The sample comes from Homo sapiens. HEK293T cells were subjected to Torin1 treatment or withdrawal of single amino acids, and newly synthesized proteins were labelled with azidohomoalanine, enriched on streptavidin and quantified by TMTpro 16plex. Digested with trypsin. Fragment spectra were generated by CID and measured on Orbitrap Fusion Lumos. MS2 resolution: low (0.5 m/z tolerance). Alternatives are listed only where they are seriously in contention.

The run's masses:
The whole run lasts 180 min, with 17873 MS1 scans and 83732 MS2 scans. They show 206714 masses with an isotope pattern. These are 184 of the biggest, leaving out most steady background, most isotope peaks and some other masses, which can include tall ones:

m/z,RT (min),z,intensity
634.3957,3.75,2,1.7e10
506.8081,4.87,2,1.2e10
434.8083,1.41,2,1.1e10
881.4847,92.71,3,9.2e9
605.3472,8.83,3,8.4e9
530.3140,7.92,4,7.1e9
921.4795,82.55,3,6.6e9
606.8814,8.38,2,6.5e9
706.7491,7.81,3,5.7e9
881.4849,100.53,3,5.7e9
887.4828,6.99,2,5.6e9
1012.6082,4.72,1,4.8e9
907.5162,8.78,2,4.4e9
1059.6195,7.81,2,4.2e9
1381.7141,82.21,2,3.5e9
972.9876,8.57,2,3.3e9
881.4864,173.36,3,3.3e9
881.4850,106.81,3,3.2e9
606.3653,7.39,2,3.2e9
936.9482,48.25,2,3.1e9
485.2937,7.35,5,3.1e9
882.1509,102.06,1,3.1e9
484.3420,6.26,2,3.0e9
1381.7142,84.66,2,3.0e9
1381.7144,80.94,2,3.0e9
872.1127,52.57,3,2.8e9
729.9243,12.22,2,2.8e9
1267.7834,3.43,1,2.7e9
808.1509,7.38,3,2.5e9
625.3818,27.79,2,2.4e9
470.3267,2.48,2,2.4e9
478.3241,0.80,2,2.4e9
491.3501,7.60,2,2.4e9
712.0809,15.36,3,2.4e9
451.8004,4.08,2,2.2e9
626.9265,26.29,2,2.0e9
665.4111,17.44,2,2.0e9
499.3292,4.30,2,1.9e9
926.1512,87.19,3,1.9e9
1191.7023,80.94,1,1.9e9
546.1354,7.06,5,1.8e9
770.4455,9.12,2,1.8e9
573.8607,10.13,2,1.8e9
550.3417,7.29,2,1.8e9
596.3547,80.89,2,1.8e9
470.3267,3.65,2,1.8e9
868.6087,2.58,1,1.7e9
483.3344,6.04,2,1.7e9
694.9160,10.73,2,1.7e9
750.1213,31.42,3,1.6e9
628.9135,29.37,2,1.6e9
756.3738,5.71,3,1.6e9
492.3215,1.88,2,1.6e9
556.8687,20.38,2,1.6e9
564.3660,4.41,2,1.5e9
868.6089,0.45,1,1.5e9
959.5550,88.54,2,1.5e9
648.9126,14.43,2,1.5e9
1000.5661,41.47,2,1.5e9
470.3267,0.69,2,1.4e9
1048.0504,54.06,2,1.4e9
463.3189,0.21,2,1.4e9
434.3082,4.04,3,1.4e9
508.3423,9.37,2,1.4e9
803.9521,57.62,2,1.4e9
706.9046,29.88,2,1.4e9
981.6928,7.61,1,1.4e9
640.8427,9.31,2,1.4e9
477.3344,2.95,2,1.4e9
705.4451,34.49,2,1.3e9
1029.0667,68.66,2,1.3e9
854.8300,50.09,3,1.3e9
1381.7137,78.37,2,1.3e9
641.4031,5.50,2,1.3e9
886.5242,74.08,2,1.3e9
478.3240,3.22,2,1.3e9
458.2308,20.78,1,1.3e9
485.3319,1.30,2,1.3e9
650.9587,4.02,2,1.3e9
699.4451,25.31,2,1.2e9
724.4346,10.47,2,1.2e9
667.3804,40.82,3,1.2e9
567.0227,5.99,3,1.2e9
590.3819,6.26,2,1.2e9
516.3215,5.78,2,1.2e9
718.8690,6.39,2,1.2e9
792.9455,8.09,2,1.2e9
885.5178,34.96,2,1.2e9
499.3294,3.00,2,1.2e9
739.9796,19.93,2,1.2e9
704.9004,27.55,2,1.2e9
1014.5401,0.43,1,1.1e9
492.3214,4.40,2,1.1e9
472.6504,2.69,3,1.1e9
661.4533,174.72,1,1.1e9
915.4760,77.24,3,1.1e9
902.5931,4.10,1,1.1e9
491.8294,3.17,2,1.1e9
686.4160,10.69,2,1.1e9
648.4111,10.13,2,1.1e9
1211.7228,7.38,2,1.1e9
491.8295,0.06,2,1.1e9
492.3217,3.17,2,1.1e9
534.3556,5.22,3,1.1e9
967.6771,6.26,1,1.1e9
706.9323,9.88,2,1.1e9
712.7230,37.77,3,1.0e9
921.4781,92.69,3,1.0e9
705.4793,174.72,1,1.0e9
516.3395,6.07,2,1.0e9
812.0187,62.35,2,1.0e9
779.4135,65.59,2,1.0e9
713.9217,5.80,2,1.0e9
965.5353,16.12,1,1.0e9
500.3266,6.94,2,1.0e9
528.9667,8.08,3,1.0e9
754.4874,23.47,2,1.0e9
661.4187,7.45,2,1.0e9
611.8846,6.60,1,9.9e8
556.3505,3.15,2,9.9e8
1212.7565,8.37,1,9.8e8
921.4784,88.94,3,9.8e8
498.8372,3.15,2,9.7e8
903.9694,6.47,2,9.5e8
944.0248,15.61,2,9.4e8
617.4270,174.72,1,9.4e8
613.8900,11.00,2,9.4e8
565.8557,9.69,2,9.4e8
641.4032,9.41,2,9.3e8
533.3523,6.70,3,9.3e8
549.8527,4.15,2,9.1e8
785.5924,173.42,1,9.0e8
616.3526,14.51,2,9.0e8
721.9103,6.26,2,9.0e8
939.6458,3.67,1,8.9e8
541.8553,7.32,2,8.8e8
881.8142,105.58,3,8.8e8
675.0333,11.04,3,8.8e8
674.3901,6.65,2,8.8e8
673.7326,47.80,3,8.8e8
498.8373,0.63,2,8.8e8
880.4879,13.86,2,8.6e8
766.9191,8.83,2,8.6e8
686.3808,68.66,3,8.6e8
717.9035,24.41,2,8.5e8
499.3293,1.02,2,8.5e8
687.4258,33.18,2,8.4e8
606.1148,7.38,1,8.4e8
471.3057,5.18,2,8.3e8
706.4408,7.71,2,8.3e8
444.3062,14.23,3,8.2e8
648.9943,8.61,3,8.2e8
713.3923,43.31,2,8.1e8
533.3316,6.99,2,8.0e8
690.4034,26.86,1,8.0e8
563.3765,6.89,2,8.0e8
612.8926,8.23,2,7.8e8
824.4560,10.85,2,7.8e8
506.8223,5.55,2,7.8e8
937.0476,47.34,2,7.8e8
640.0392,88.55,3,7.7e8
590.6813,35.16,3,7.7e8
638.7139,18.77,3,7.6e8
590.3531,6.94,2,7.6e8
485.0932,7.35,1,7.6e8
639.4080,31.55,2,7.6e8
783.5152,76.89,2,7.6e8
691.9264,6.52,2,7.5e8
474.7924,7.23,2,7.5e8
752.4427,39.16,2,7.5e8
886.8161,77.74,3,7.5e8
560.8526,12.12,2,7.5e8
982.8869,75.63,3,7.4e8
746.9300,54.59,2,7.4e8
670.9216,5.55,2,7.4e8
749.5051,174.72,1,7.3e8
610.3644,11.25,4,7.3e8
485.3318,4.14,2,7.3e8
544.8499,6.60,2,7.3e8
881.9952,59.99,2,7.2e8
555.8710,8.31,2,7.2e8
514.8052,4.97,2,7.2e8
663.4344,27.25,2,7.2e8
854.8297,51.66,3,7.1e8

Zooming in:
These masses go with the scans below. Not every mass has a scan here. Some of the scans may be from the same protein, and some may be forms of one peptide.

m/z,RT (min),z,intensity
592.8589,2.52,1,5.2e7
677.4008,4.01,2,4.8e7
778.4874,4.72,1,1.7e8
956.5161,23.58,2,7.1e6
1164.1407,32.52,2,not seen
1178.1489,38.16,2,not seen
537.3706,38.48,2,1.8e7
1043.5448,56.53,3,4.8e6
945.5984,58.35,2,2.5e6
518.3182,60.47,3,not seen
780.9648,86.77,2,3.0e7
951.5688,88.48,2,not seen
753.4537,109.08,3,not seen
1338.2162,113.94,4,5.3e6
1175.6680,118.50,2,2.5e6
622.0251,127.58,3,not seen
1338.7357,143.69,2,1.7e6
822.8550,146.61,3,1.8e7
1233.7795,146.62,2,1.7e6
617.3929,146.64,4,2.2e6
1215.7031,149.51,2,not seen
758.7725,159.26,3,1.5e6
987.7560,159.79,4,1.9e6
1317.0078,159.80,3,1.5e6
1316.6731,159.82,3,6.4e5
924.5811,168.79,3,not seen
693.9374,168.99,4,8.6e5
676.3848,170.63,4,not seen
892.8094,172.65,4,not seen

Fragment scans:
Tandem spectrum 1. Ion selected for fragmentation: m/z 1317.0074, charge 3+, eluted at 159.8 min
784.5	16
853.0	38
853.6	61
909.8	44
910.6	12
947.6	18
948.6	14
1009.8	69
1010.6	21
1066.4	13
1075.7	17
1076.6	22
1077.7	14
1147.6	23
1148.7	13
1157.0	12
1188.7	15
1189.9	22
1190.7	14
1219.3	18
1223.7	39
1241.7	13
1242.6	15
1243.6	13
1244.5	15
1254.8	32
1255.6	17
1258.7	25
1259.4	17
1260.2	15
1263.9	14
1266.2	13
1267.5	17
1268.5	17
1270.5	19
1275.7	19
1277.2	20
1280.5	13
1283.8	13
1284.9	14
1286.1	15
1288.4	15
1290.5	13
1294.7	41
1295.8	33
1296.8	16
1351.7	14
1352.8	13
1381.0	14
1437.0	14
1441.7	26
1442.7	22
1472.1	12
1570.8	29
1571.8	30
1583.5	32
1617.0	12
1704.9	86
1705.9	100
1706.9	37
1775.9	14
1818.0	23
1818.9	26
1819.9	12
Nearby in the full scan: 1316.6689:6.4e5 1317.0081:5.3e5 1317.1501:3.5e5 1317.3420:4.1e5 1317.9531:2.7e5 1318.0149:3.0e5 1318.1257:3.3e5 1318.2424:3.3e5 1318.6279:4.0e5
Best candidate: [TMTpro]-GVEEQTQAFFEGFNEILPQQYLQYFDAK[TMTpro] as its M+1 isotope
Chance of being right: 0.65
Not ruled out: [TMTpro]-GVEEQTQAFFEGFN[Deamidated]EILPQQYLQYFDAK[TMTpro] (0.10); none of these (0.25)
Fragment assignments for the leading candidate: {"y4": 784.5, "y11 2+": 853.0, "y12 2+": 909.8, "y5": 947.6, "b15 2+": 1009.8, "b16 2+": 1066.4, "y6": 1075.7, "b7": 1076.6, "b7 isotope": 1077.7, "b8": 1147.6, "b8 isotope": 1148.7, "y7": 1188.7, "y17 2+": 1189.9, "b9": 1294.7, "b9 isotope": 1295.8, "y8": 1351.7, "y8 isotope": 1352.8, "b21 2+": 1381.0, "b10": 1441.7, "b10 isotope": 1442.7, "b11": 1570.8, "b11 isotope": 1571.8, "y11": 1704.9, "y11 isotope": 1705.9, "y12": 1818.0, "y12 isotope": 1818.9}

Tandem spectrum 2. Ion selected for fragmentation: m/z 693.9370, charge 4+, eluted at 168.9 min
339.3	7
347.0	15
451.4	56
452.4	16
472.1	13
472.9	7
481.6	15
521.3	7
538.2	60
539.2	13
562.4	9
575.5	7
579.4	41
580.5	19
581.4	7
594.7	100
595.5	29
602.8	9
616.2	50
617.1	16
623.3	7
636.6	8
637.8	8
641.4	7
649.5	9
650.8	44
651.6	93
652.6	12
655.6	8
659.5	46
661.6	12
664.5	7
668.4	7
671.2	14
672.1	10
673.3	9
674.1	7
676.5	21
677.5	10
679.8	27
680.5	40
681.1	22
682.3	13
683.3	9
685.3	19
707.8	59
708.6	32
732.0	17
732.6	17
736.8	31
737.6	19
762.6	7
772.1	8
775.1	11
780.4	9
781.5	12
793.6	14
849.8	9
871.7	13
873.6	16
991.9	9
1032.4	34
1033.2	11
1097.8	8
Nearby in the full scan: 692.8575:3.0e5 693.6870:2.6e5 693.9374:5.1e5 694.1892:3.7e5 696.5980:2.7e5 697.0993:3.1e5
Best candidate: [TMTpro]-Q[Deamidated]ISQSILLLLQPLQTVIQK[TMTpro]
Chance of being right: 0.35
Not ruled out: [TMTpro]-QISQ[Deamidated]SILLLLQPLQTVIQK[TMTpro] (0.20); [TMTpro]-QISQSILLLLQPLQTVIQK[TMTpro] as its M+1 isotope (0.20); [TMTpro]-QISQSILLLLQ[Deamidated]PLQTVIQK[TMTpro] (0.05); none of these (0.20)
Fragment assignments for the leading candidate: {"y3 2+": 347.0, "y1": 451.4, "y1 isotope": 452.4, "y2-NH3": 562.4, "y2": 579.4, "y2 isotope": 580.5, "b9 2+": 651.6, "y9 2+": 679.8, "b10 2+": 707.8, "y10 2+": 736.8, "b4": 762.6, "b11 2+": 772.1, "y12 2+": 849.8, "b15 2+": 991.9, "b16-H2O 2+": 1032.4, "b17 2+": 1097.8}

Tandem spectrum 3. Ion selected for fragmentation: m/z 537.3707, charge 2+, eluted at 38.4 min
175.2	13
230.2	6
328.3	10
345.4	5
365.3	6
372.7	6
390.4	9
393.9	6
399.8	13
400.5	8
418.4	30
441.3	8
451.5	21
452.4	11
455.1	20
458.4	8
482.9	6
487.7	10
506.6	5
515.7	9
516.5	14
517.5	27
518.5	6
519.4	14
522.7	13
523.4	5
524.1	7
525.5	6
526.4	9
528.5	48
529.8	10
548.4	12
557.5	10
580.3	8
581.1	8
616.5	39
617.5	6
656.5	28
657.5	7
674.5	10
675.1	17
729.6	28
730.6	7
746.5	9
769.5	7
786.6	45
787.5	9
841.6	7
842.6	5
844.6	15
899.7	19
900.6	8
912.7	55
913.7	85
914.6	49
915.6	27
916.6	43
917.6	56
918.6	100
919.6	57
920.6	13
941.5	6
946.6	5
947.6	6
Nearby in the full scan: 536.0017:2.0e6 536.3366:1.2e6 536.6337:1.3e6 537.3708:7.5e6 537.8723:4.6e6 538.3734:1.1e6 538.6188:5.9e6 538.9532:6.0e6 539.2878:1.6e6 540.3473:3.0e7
Best candidate: [TMTpro]-LVVLGIR
Chance of being right: 0.85
Not ruled out: none of these (0.15)
Fragment assignments: {"y1": 175.2, "y3-NH3": 328.3, "y3": 345.4, "a1": 390.4, "b1": 418.4, "y4": 458.4, "b2": 517.5, "b2 isotope": 518.5, "p-H2O 2+": 528.5, "y5": 557.5, "b3": 616.5, "b3 isotope": 617.5, "y6": 656.5, "y6 isotope": 657.5, "b4": 729.6, "b4 isotope": 730.6, "b5-NH3": 769.5, "b5": 786.6, "b5 isotope": 787.5, "b6": 899.7, "b6 isotope": 900.6}

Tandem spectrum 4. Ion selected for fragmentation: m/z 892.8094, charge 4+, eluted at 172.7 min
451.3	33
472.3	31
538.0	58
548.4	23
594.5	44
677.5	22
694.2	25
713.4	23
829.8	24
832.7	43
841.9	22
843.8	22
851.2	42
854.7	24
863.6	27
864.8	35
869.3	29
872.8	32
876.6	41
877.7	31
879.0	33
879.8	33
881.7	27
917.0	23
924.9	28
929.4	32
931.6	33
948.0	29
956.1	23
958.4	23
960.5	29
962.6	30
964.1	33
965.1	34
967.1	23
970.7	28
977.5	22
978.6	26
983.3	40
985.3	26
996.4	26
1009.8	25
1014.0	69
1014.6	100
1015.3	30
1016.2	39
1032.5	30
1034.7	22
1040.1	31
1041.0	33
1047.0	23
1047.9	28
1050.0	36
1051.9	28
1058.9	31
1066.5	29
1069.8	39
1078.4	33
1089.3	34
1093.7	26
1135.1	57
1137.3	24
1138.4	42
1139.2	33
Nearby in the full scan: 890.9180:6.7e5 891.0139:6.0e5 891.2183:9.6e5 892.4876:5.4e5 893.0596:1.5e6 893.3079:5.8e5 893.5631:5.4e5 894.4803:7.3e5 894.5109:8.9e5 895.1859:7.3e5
Best candidate: [TMTpro]-QISQSILLLLQPLQTVIQK[TMTpro]LHNK[TMTpro]
Chance of being right: 0.60
Not ruled out: none of these (0.40)
Fragment assignments: {"y1": 451.3, "y2-NH3": 548.4, "b13 2+": 876.6, "y12 2+": 1014.0, "b16 2+": 1041.0, "y13 2+": 1078.4, "y14 2+": 1135.1}

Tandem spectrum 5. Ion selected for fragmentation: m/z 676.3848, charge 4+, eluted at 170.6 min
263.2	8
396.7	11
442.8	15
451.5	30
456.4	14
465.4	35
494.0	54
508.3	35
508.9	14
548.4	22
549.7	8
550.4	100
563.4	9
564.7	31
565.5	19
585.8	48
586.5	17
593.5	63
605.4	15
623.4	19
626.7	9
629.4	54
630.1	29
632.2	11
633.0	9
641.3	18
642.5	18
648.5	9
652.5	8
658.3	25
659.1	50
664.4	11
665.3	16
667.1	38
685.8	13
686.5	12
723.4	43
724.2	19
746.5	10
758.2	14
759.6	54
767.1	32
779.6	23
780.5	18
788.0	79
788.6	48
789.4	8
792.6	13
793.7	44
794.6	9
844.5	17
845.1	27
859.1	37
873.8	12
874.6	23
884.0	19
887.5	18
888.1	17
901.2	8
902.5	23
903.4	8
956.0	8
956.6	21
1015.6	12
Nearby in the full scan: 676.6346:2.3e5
Best candidate: [TMTpro]-YFASEIIGFLSAIGHPFPK[TMTpro]
Chance of being right: 0.99
Fragment assignments: {"y1": 451.5, "y5 2+": 465.4, "y6 2+": 494.0, "y2": 548.4, "y7 2+": 550.4, "y9 2+": 629.4, "b9 2+": 667.1, "y10 2+": 685.8, "b3": 686.5, "b10 2+": 723.4, "y11 2+": 759.6, "b11 2+": 767.1, "y12 2+": 788.0, "y4": 792.6, "b12-H2O 2+": 793.7, "y13 2+": 844.5, "b13 2+": 859.1, "b14 2+": 887.5, "y14 2+": 901.2, "b5": 902.5, "b5 isotope": 903.4, "b15 2+": 956.0, "b6": 1015.6}

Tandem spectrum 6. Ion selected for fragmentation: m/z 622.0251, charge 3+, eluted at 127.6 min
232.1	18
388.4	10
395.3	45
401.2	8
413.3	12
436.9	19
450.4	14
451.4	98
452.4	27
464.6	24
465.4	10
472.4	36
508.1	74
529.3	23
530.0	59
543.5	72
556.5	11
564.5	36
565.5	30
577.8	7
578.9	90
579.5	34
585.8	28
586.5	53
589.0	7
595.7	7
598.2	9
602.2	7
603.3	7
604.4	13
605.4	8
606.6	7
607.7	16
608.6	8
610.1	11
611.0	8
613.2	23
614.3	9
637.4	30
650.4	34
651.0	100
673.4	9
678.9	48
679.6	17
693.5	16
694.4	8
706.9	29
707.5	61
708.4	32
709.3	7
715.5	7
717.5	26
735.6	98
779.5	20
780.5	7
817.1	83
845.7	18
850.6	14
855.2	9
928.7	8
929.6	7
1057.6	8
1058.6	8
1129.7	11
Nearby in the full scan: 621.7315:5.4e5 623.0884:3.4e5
Best candidate: [TMTpro]-LGLAAAAAAAAAELYGR
Chance of being right: 0.90
Fragment assignments: {"y2": 232.1, "y3": 395.3, "b6 2+": 401.2, "b8 2+": 472.4, "b9 2+ or y4": 508.1, "b10 2+": 543.5, "b11 2+": 578.9, "y5": 637.4, "b13 2+": 678.9, "b14 2+": 735.6, "y7": 779.5, "y7 isotope": 780.5, "b15 2+": 817.1, "b16 2+": 845.7, "y8": 850.6}

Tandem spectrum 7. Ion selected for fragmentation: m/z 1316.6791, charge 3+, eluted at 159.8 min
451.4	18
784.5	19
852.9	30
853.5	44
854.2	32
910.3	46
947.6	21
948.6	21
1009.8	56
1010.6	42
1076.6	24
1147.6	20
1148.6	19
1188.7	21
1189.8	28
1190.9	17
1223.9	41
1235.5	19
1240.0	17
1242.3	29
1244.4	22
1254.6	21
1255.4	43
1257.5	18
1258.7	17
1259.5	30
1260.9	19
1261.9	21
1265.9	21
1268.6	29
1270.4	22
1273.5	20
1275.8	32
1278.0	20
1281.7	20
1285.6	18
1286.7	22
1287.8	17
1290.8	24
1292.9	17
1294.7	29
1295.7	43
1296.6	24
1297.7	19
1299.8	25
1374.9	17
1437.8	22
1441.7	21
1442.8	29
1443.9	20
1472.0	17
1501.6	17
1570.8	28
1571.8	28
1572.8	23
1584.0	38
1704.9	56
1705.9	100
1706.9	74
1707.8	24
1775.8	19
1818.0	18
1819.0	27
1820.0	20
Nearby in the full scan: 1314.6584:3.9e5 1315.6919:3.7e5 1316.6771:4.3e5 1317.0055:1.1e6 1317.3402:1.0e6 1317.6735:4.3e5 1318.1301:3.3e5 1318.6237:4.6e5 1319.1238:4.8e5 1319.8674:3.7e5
Best candidate: [TMTpro]-GVEEQTQAFFEGFNEILPQQYLQYFDAK[TMTpro]
Chance of being right: 0.90
Fragment assignments: {"y1": 451.4, "y4": 784.5, "y11 2+": 852.9, "y5": 947.6, "b15 2+": 1009.8, "b7": 1076.6, "b8": 1147.6, "y7": 1188.7, "y17 2+": 1189.8, "b19 2+": 1235.5, "y18 2+": 1254.6, "b9": 1294.7, "b10": 1441.7, "b23 2+": 1501.6, "b11": 1570.8, "b11 isotope": 1571.8, "y11": 1704.9, "y12": 1818.0}

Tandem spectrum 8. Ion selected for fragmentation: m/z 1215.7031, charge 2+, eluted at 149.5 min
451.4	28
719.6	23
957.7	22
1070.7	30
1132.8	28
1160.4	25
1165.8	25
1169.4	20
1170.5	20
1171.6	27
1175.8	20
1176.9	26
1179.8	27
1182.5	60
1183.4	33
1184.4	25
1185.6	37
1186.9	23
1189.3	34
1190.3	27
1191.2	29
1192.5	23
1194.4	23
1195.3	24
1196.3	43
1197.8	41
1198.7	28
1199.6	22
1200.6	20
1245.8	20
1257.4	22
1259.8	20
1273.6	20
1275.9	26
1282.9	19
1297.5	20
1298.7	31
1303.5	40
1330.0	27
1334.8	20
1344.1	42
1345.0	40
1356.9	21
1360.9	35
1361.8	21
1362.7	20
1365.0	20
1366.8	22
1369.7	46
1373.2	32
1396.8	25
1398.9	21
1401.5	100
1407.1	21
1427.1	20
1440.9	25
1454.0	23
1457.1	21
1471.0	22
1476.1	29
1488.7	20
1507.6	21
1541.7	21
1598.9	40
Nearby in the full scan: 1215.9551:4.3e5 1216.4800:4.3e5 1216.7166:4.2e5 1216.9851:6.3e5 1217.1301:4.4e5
Best candidate: [TMTpro]-SDVLLGTAALDIYETLK[TMTpro]
Chance of being right: 0.99
Fragment assignments: {"y1": 451.4, "b4": 719.6, "y5": 957.7, "y6": 1070.7, "b9": 1132.8, "y7": 1185.6, "b10": 1245.8, "y8": 1298.7, "b11": 1360.9, "b11 isotope": 1361.8, "y9": 1369.7, "y10": 1440.9, "y12": 1598.9}

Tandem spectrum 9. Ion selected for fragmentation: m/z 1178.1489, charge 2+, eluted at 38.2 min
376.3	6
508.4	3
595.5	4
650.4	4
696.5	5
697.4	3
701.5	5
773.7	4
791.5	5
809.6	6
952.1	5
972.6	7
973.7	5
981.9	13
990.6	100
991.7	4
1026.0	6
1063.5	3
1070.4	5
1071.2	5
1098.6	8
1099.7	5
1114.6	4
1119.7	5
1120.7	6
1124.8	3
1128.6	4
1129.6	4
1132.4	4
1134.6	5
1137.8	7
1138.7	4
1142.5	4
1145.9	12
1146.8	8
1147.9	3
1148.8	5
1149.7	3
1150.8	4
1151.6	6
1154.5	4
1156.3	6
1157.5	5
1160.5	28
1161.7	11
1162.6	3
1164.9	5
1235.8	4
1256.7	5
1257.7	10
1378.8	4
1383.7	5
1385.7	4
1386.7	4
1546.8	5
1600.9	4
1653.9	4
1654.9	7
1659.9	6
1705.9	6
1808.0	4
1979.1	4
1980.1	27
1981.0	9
Best candidate: unassigned

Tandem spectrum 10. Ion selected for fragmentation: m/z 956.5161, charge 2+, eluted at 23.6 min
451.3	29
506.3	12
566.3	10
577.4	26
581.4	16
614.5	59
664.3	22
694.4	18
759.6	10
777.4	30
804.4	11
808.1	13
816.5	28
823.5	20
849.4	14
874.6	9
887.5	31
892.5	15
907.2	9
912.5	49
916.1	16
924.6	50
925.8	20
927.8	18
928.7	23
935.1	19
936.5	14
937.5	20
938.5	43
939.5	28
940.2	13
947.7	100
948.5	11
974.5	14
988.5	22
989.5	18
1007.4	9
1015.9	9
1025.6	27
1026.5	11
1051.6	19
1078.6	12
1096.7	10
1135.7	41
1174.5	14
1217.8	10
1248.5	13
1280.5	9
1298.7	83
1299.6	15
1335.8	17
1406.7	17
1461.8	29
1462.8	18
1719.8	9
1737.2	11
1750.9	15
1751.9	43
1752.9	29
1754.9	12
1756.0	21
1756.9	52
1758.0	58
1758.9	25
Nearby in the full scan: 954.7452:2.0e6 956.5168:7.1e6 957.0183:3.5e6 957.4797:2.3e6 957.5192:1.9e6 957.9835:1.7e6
Best candidate: [TMTpro]-NSASLFTASDYK[TMTpro]
Chance of being right: 0.99
Fragment assignments: {"y1": 451.3, "b2": 506.3, "b3": 577.4, "y2": 614.5, "b4": 664.3, "b5": 777.4, "y4": 816.5, "y5": 887.5, "b6": 924.6, "p-H2O 2+": 947.7, "y6": 988.5, "y6 isotope": 989.5, "b7": 1025.6, "b7 isotope": 1026.5, "b8-H2O": 1078.6, "b8": 1096.7, "y7": 1135.7, "b10": 1298.7, "b10 isotope": 1299.6, "y9": 1335.8, "y10": 1406.7, "b11": 1461.8, "b11 isotope": 1462.8}

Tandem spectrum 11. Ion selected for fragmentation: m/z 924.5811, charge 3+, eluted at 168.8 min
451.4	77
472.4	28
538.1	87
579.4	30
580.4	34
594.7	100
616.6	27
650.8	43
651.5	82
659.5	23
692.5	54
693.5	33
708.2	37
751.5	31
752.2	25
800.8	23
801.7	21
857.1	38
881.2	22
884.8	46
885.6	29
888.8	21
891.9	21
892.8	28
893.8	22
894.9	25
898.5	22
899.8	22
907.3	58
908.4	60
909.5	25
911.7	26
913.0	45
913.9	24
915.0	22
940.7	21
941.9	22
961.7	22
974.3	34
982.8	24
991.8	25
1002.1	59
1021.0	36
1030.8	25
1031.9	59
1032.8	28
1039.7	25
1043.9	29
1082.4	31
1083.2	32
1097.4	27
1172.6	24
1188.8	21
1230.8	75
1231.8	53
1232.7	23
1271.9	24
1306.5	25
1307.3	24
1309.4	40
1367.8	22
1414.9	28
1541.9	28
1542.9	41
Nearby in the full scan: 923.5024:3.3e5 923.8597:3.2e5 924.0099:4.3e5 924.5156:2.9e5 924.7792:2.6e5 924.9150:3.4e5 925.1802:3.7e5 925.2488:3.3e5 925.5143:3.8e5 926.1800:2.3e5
Best candidate: [TMTpro]-QISQSILLLLQPLQTVIQK[TMTpro]
Chance of being right: 0.90
Fragment assignments: {"y1": 451.4, "y2": 579.4, "b9 2+": 650.8, "y3": 692.5, "y5": 892.8, "b14 2+": 940.7, "b6": 961.7, "b16-H2O 2+": 1031.9, "b17 2+": 1097.4, "y8": 1230.8, "y8 isotope": 1231.8, "b11": 1541.9}

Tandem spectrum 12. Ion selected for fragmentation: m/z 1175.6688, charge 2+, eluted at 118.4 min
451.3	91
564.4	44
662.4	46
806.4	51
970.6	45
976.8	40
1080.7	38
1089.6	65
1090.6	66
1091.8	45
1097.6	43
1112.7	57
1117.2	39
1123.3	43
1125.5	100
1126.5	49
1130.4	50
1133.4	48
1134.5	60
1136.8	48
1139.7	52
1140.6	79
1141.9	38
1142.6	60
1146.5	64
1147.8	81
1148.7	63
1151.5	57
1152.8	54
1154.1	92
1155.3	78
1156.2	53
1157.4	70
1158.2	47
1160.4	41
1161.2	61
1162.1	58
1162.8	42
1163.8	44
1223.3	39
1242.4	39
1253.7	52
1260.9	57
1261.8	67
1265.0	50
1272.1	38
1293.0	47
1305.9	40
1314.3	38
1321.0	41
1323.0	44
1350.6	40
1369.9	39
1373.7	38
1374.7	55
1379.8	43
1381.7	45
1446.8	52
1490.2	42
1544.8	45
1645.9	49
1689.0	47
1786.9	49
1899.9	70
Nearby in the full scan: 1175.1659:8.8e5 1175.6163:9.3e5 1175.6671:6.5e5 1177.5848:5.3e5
Best candidate: [TMTpro]-IEDN[Deamidated]SLLYQYLEIK[TMTpro]
Chance of being right: 0.70
Not ruled out: none of these (0.30)
Fragment assignments: {"y1": 451.3, "y2": 564.4, "b3": 662.4, "y4": 806.4, "b7": 1090.6, "b7 isotope": 1091.8, "y6": 1097.6, "b8": 1253.7, "y7": 1260.9, "y8": 1373.7, "b9": 1381.7, "b10": 1544.8, "y11": 1689.0, "b12": 1786.9}

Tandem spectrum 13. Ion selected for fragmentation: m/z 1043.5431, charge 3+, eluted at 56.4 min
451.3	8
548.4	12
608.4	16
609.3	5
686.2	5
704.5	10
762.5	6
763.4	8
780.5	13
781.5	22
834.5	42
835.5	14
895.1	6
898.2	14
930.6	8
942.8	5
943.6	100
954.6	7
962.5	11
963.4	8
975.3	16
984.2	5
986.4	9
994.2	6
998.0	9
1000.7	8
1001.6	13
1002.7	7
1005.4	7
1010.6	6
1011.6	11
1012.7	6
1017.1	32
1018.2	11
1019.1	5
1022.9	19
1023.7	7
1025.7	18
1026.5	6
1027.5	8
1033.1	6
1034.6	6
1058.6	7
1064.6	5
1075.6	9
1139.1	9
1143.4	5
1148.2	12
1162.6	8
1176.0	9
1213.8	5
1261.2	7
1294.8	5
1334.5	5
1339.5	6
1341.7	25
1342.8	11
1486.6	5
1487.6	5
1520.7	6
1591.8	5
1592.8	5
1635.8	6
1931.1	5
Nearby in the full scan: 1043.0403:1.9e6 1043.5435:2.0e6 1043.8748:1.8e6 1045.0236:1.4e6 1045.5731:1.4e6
Best candidate: [TMTpro]-ALSQPEAGPGEPDQLTASLQPEPPAPAR
Chance of being right: 0.90
Fragment assignments: {"a3": 548.4, "y6": 608.4, "y6 isotope": 609.3, "b4": 704.5, "y8": 834.5, "y8 isotope": 835.5, "b15 2+": 898.2, "b6": 930.6, "y9": 962.5, "y9 isotope": 963.4, "b17-H2O 2+": 975.3, "b17 2+": 984.2, "b7": 1001.6, "b7 isotope": 1002.7, "y21 2+": 1064.6, "y10": 1075.6, "b20-H2O 2+": 1139.1, "b20 2+": 1148.2, "y11": 1162.6, "b22 2+": 1261.2, "b11": 1341.7, "b11 isotope": 1342.8}

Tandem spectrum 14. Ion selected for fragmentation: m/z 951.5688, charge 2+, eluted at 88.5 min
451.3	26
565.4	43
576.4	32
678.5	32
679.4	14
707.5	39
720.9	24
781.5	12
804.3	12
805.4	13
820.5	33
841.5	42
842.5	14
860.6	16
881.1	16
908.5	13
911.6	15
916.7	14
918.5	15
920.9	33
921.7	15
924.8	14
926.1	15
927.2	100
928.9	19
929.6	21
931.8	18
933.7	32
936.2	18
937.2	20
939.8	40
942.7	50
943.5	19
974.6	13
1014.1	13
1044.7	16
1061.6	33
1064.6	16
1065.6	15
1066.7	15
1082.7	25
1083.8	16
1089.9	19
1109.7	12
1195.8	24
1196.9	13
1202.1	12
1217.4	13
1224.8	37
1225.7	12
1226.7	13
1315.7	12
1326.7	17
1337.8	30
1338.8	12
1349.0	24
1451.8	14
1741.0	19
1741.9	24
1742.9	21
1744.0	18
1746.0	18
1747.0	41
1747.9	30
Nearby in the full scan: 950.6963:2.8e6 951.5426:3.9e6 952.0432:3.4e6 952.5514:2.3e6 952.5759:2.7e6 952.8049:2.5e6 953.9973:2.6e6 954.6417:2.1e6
Best candidate: [TMTpro]-SLAMLQLYINK[TMTpro]
Chance of being right: 0.99
Fragment assignments: {"y1": 451.3, "y2": 565.4, "b3": 576.4, "y3": 678.5, "b4": 707.5, "b5": 820.5, "y4": 841.5, "y4 isotope": 842.5, "p-H2O 2+": 942.7, "b7-NH3": 1044.7, "b7": 1061.6, "y6-H2O": 1064.6, "y6": 1082.7, "y6 isotope": 1083.8, "y7": 1195.8, "y7 isotope": 1196.9, "b8": 1224.8, "b8 isotope": 1225.7, "y8": 1326.7, "b9": 1337.8, "b9 isotope": 1338.8, "b10": 1451.8}

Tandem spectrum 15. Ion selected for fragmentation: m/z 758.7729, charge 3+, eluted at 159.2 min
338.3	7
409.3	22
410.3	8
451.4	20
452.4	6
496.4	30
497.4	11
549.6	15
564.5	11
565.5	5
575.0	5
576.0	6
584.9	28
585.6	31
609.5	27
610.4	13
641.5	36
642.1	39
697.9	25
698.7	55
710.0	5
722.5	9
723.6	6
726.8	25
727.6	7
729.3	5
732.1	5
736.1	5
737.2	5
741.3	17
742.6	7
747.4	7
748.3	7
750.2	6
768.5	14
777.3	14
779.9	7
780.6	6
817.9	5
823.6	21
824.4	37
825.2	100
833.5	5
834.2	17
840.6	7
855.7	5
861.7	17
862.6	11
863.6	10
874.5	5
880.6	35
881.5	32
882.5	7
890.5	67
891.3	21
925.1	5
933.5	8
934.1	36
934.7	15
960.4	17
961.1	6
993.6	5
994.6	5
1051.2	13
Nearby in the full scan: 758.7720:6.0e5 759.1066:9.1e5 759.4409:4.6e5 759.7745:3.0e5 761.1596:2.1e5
Best candidate: [TMTpro]-TYTGLSGLALLGTIISAYR
Chance of being right: 0.99
Fragment assignments: {"y2": 338.3, "y3": 409.3, "y3 isotope": 410.3, "y4": 496.4, "b8 2+": 549.6, "b9 2+": 584.9, "y5": 609.5, "y5 isotope": 610.4, "b10 2+": 641.5, "b11 2+": 697.9, "y6": 722.5, "b12 2+": 726.8, "b13 2+": 777.3, "y7": 823.6, "b5": 840.6, "y8": 880.6, "b15 2+": 890.5, "b17-H2O 2+": 960.4, "y9": 993.6}

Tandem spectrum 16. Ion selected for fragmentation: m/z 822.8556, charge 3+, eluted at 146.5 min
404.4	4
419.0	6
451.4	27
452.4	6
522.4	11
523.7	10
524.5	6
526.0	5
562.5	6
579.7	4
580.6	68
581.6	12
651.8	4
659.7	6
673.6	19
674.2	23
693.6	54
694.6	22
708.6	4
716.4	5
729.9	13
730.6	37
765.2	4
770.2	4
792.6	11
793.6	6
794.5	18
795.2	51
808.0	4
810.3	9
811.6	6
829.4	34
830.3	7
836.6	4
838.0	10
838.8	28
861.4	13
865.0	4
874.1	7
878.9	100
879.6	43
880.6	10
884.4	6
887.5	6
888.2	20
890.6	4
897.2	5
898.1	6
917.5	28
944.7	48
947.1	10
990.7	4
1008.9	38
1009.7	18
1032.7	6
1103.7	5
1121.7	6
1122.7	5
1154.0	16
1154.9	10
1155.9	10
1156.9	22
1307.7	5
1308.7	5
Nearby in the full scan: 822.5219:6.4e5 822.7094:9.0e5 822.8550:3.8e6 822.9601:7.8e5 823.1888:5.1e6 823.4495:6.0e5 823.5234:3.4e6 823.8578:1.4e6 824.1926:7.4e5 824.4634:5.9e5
Best candidate: [TMTpro]-VK[TMTpro]PLIWIESVIEK[TMTpro]
Chance of being right: 0.99
Fragment assignments: {"b1": 404.4, "b2 2+": 419.0, "y1": 451.4, "y1 isotope": 452.4, "y2-H2O": 562.5, "b5 2+ or y2": 580.6, "b6 2+": 673.6, "y3": 693.6, "y3 isotope": 694.6, "b7 2+": 729.9, "y4": 792.6, "y4 isotope": 793.6, "b8 2+": 794.5, "b9-H2O 2+": 829.4, "b2": 836.6, "b9 2+": 838.0, "b10-H2O 2+": 878.9, "y5": 879.6, "y5 isotope": 880.6, "b12 2+": 1008.9, "y7": 1121.7, "y7 isotope": 1122.7, "y8": 1307.7}

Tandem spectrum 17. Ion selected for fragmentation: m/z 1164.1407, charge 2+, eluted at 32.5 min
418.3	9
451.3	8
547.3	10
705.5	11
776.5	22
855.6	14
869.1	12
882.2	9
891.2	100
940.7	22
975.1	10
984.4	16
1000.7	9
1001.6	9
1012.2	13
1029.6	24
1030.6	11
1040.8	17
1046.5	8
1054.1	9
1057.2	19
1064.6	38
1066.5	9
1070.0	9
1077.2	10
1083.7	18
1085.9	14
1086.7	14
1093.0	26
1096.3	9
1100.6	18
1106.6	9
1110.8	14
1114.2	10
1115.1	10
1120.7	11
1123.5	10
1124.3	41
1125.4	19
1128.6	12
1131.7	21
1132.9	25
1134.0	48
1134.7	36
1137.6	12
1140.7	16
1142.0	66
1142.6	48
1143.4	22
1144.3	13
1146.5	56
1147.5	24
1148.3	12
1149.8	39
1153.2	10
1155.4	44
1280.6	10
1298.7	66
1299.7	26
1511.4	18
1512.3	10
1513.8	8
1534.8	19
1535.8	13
Best candidate: [TMTpro]-LETGAPRPPATVTNAVSWR
Chance of being right: 0.99
Fragment assignments: {"b1": 418.3, "y4 or b2": 547.3, "b4": 705.5, "b5": 776.5, "b6-H2O or b14 2+": 855.6, "y17 2+ or b15 2+": 891.2, "b16 2+": 940.7, "a7": 1001.6, "b7": 1029.6, "b7 isotope": 1030.6, "p-H2O 2+": 1155.4, "y12-H2O": 1280.6, "y12": 1298.7, "y12 isotope": 1299.7, "y14-NH3": 1534.8, "y14-NH3 isotope": 1535.8}

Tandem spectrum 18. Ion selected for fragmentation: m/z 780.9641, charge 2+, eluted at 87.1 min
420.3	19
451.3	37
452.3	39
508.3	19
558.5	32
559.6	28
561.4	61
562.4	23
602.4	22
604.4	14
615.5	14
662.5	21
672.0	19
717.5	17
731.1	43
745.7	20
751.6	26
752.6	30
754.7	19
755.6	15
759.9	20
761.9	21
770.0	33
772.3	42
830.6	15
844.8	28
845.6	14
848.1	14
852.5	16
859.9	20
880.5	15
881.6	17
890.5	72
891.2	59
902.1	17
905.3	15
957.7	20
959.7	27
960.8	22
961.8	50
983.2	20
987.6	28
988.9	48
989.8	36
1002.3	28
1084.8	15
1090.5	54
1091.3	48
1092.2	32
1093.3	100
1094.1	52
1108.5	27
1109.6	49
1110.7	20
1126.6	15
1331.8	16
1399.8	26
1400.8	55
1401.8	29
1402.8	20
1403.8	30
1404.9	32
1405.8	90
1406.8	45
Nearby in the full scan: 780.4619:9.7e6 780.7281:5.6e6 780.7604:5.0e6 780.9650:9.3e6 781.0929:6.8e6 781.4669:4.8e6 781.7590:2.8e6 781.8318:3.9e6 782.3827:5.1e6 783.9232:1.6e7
Best candidate: [TMTpro]-GLELLENSLLR
Chance of being right: 0.90
Fragment assignments: {"y5": 602.4, "b3": 604.4, "b4": 717.5, "p-H2O 2+": 772.3, "b5": 830.6, "y8": 957.7, "b6": 959.7}

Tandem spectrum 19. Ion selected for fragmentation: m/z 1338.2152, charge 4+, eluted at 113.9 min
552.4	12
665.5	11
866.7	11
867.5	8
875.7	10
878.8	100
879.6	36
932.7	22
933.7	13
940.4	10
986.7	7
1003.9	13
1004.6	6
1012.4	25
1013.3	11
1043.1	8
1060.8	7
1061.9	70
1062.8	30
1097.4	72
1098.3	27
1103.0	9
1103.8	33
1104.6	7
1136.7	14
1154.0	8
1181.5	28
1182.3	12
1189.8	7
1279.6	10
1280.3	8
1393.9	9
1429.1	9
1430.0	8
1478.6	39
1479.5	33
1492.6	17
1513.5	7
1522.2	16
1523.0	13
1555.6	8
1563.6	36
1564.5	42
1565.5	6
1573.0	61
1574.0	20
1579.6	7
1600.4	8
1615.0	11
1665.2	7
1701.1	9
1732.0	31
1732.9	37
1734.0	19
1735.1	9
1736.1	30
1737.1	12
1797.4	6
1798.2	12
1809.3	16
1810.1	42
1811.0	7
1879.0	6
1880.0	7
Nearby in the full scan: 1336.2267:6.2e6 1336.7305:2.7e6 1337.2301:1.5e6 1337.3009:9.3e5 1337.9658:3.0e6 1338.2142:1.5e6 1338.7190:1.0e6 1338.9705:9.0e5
Best candidate: no reliable match

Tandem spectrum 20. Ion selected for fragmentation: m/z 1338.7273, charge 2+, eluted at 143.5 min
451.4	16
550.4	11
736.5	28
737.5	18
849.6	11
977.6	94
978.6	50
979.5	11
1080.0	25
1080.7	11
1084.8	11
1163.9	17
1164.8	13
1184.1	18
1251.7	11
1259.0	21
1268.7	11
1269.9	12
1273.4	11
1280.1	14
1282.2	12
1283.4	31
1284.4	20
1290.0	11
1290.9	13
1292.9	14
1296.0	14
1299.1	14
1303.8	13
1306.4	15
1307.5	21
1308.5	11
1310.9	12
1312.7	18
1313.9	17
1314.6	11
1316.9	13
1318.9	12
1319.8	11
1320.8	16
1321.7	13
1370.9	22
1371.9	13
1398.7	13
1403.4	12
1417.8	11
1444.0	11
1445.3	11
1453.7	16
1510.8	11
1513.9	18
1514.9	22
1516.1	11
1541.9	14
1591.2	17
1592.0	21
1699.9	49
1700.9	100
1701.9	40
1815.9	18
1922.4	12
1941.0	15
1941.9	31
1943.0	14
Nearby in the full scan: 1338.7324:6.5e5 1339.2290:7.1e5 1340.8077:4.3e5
Best candidate: [TMTpro]-DLESIDPEFYNSLIWVK[TMTpro]
Chance of being right: 0.85
Not ruled out: none of these (0.15)
Fragment assignments: {"y1": 451.4, "y2": 550.4, "y3": 736.5, "y4": 849.6, "b6": 977.6, "b6 isotope": 978.6, "y7": 1163.9, "y7 isotope": 1164.8, "b10": 1513.9, "y11": 1699.9, "b14": 1941.0}

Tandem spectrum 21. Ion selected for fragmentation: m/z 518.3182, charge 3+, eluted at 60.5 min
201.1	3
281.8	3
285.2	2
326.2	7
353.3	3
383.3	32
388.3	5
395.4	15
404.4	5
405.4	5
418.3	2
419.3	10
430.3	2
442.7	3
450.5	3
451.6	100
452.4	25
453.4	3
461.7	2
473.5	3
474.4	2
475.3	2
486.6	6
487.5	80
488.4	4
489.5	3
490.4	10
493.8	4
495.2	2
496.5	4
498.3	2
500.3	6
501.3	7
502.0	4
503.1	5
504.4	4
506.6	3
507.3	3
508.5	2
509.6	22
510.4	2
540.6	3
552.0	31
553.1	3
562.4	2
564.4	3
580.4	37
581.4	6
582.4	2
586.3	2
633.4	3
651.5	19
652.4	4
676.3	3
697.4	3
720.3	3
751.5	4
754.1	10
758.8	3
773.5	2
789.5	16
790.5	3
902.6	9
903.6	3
Best candidate: [TMTpro]-IEELLAEK[TMTpro]
Chance of being right: 0.90
Fragment assignments: {"b4 2+": 395.4, "b1": 418.3, "b5 2+ or y1": 451.6, "b6 2+": 487.5, "b7 2+": 552.0, "y2-H2O": 562.4, "y2": 580.4, "y2 isotope": 581.4, "y3-H2O": 633.4, "y3": 651.5, "y3 isotope": 652.4, "b4": 789.5, "b4 isotope": 790.5, "b5": 902.6, "b5 isotope": 903.6}

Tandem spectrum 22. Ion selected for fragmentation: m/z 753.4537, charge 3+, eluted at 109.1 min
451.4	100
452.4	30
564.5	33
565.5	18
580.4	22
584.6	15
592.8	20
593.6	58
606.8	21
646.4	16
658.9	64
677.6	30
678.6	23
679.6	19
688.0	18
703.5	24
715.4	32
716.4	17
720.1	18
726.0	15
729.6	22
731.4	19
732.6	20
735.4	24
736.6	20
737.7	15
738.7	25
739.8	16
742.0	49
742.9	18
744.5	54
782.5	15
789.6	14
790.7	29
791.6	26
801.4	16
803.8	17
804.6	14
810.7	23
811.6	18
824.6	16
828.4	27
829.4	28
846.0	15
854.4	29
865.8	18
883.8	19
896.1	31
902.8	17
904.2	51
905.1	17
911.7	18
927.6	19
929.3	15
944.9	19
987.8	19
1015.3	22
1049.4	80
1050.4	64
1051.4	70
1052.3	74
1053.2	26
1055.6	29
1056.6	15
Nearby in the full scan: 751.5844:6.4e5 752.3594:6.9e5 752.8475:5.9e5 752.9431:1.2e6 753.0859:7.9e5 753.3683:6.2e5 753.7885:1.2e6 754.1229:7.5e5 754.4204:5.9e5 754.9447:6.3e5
Best candidate: [TMTpro]-FWYFVSQLK[TMTpro]K[TMTpro]
Chance of being right: 0.90
Fragment assignments: {"y1": 451.4, "y5 2+": 606.8, "y7 2+": 729.6, "b3": 801.4, "y2": 883.8, "y9 2+": 904.2}

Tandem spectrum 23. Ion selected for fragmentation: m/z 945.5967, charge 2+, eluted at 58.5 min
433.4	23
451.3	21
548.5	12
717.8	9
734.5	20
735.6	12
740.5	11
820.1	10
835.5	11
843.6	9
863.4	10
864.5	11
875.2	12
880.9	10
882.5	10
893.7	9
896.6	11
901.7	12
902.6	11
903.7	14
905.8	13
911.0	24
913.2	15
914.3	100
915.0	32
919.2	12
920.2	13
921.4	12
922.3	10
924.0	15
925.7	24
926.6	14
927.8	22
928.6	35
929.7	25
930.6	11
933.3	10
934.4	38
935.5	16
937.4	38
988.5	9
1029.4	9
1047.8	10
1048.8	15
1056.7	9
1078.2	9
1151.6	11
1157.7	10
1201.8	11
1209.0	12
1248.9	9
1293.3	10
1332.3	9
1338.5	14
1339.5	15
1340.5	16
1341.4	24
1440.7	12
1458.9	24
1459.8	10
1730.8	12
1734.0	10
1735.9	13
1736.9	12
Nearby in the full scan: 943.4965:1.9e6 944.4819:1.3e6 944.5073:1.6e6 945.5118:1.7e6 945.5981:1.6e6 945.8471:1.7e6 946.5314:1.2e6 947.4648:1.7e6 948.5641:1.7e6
Best candidate: [TMTpro]-QPLTVIVTPVSK[TMTpro]
Chance of being right: 0.90
Fragment assignments: {"b1 or y1-H2O": 433.4, "y1": 451.3, "y4": 734.5, "y5": 835.5, "b5": 843.6, "a6": 928.6, "y6": 934.4, "y6 isotope": 935.5, "y7": 1047.8}

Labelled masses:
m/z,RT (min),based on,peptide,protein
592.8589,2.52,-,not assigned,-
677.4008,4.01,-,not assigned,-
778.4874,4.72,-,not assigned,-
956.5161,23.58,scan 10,[TMTpro]-NSASLFTASDYK[TMTpro],MORF4L2
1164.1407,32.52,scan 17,[TMTpro]-LETGAPRPPATVTNAVSWR,AP1M1
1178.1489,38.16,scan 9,not assigned,-
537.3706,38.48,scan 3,[TMTpro]-LVVLGIR,-
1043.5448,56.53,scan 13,[TMTpro]-ALSQPEAGPGEPDQLTASLQPEPPAPAR,AMFR
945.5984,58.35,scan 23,[TMTpro]-QPLTVIVTPVSK[TMTpro],ITCH
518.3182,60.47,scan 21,[TMTpro]-IEELLAEK[TMTpro],-
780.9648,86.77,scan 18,[TMTpro]-GLELLENSLLR,GLMN
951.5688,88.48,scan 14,[TMTpro]-SLAMLQLYINK[TMTpro],GLMN
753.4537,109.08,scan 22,[TMTpro]-FWYFVSQLK[TMTpro]K[TMTpro],RPL18A
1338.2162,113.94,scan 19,not assigned,-
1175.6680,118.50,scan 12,[TMTpro]-IEDN[Deamidated]SLLYQYLEIK[TMTpro] (uncertain),"GLMN, if the peptide is right"
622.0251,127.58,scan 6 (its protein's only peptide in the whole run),[TMTpro]-LGLAAAAAAAAAELYGR,ZIC5 (rests on one peptide)
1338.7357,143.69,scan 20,[TMTpro]-DLESIDPEFYNSLIWVK[TMTpro],ITCH
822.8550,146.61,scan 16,[TMTpro]-VK[TMTpro]PLIWIESVIEK[TMTpro],AP1M1 (or a close relative)
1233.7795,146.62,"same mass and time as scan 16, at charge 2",[TMTpro]-VK[TMTpro]PLIWIESVIEK[TMTpro],AP1M1 (or a close relative)
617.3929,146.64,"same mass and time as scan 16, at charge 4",[TMTpro]-VK[TMTpro]PLIWIESVIEK[TMTpro],AP1M1 (or a close relative)
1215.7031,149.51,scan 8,[TMTpro]-SDVLLGTAALDIYETLK[TMTpro],ITCH
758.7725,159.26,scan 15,[TMTpro]-TYTGLSGLALLGTIISAYR,AMFR
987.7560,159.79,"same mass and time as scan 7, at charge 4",[TMTpro]-GVEEQTQAFFEGFNEILPQQYLQYFDAK[TMTpro],ITCH
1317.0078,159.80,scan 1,[TMTpro]-GVEEQTQAFFEGFNEILPQQYLQYFDAK[TMTpro] as its M+1 isotope (uncertain),"ITCH, if the peptide is right"
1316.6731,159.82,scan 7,[TMTpro]-GVEEQTQAFFEGFNEILPQQYLQYFDAK[TMTpro],ITCH
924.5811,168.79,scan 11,[TMTpro]-QISQSILLLLQPLQTVIQK[TMTpro],GLMN
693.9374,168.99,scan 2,[TMTpro]-Q[Deamidated]ISQSILLLLQPLQTVIQK[TMTpro] (modification uncertain),GLMN
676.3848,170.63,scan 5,[TMTpro]-YFASEIIGFLSAIGHPFPK[TMTpro],GLMN
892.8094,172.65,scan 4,[TMTpro]-QISQSILLLLQPLQTVIQK[TMTpro]LHNK[TMTpro] (uncertain),"GLMN, if the peptide is right"

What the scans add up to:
- Scans 2, 5, 11, 14 and 18: 4 peptides of Glomulin (GLMN, Q92990). These scans cover residues 117-135, 239-257, 335-345 and 384-394 of its 594 residues. Scans 4 and 12 may belong here too.
- Scans 7, 8, 20 and 23: 4 peptides of E3 ubiquitin-protein ligase Itchy homolog (ITCH, Q96J02). These scans cover residues 67-78, 91-107, 676-692 and 749-776 of its 903 residues. Scan 1 may belong here too.
- Scans 13 and 15: 2 peptides of E3 ubiquitin-protein ligase AMFR (AMFR, Q9UKV5). These scans cover residues 16-62 of its 643 residues.
- Scans 16 and 17: 2 peptides of AP-1 complex subunit mu-1 (AP1M1, Q9BXS5). These scans cover residues 142-160 and 273-285 of its 423 residues. 1 of the peptides could also come from a close relative.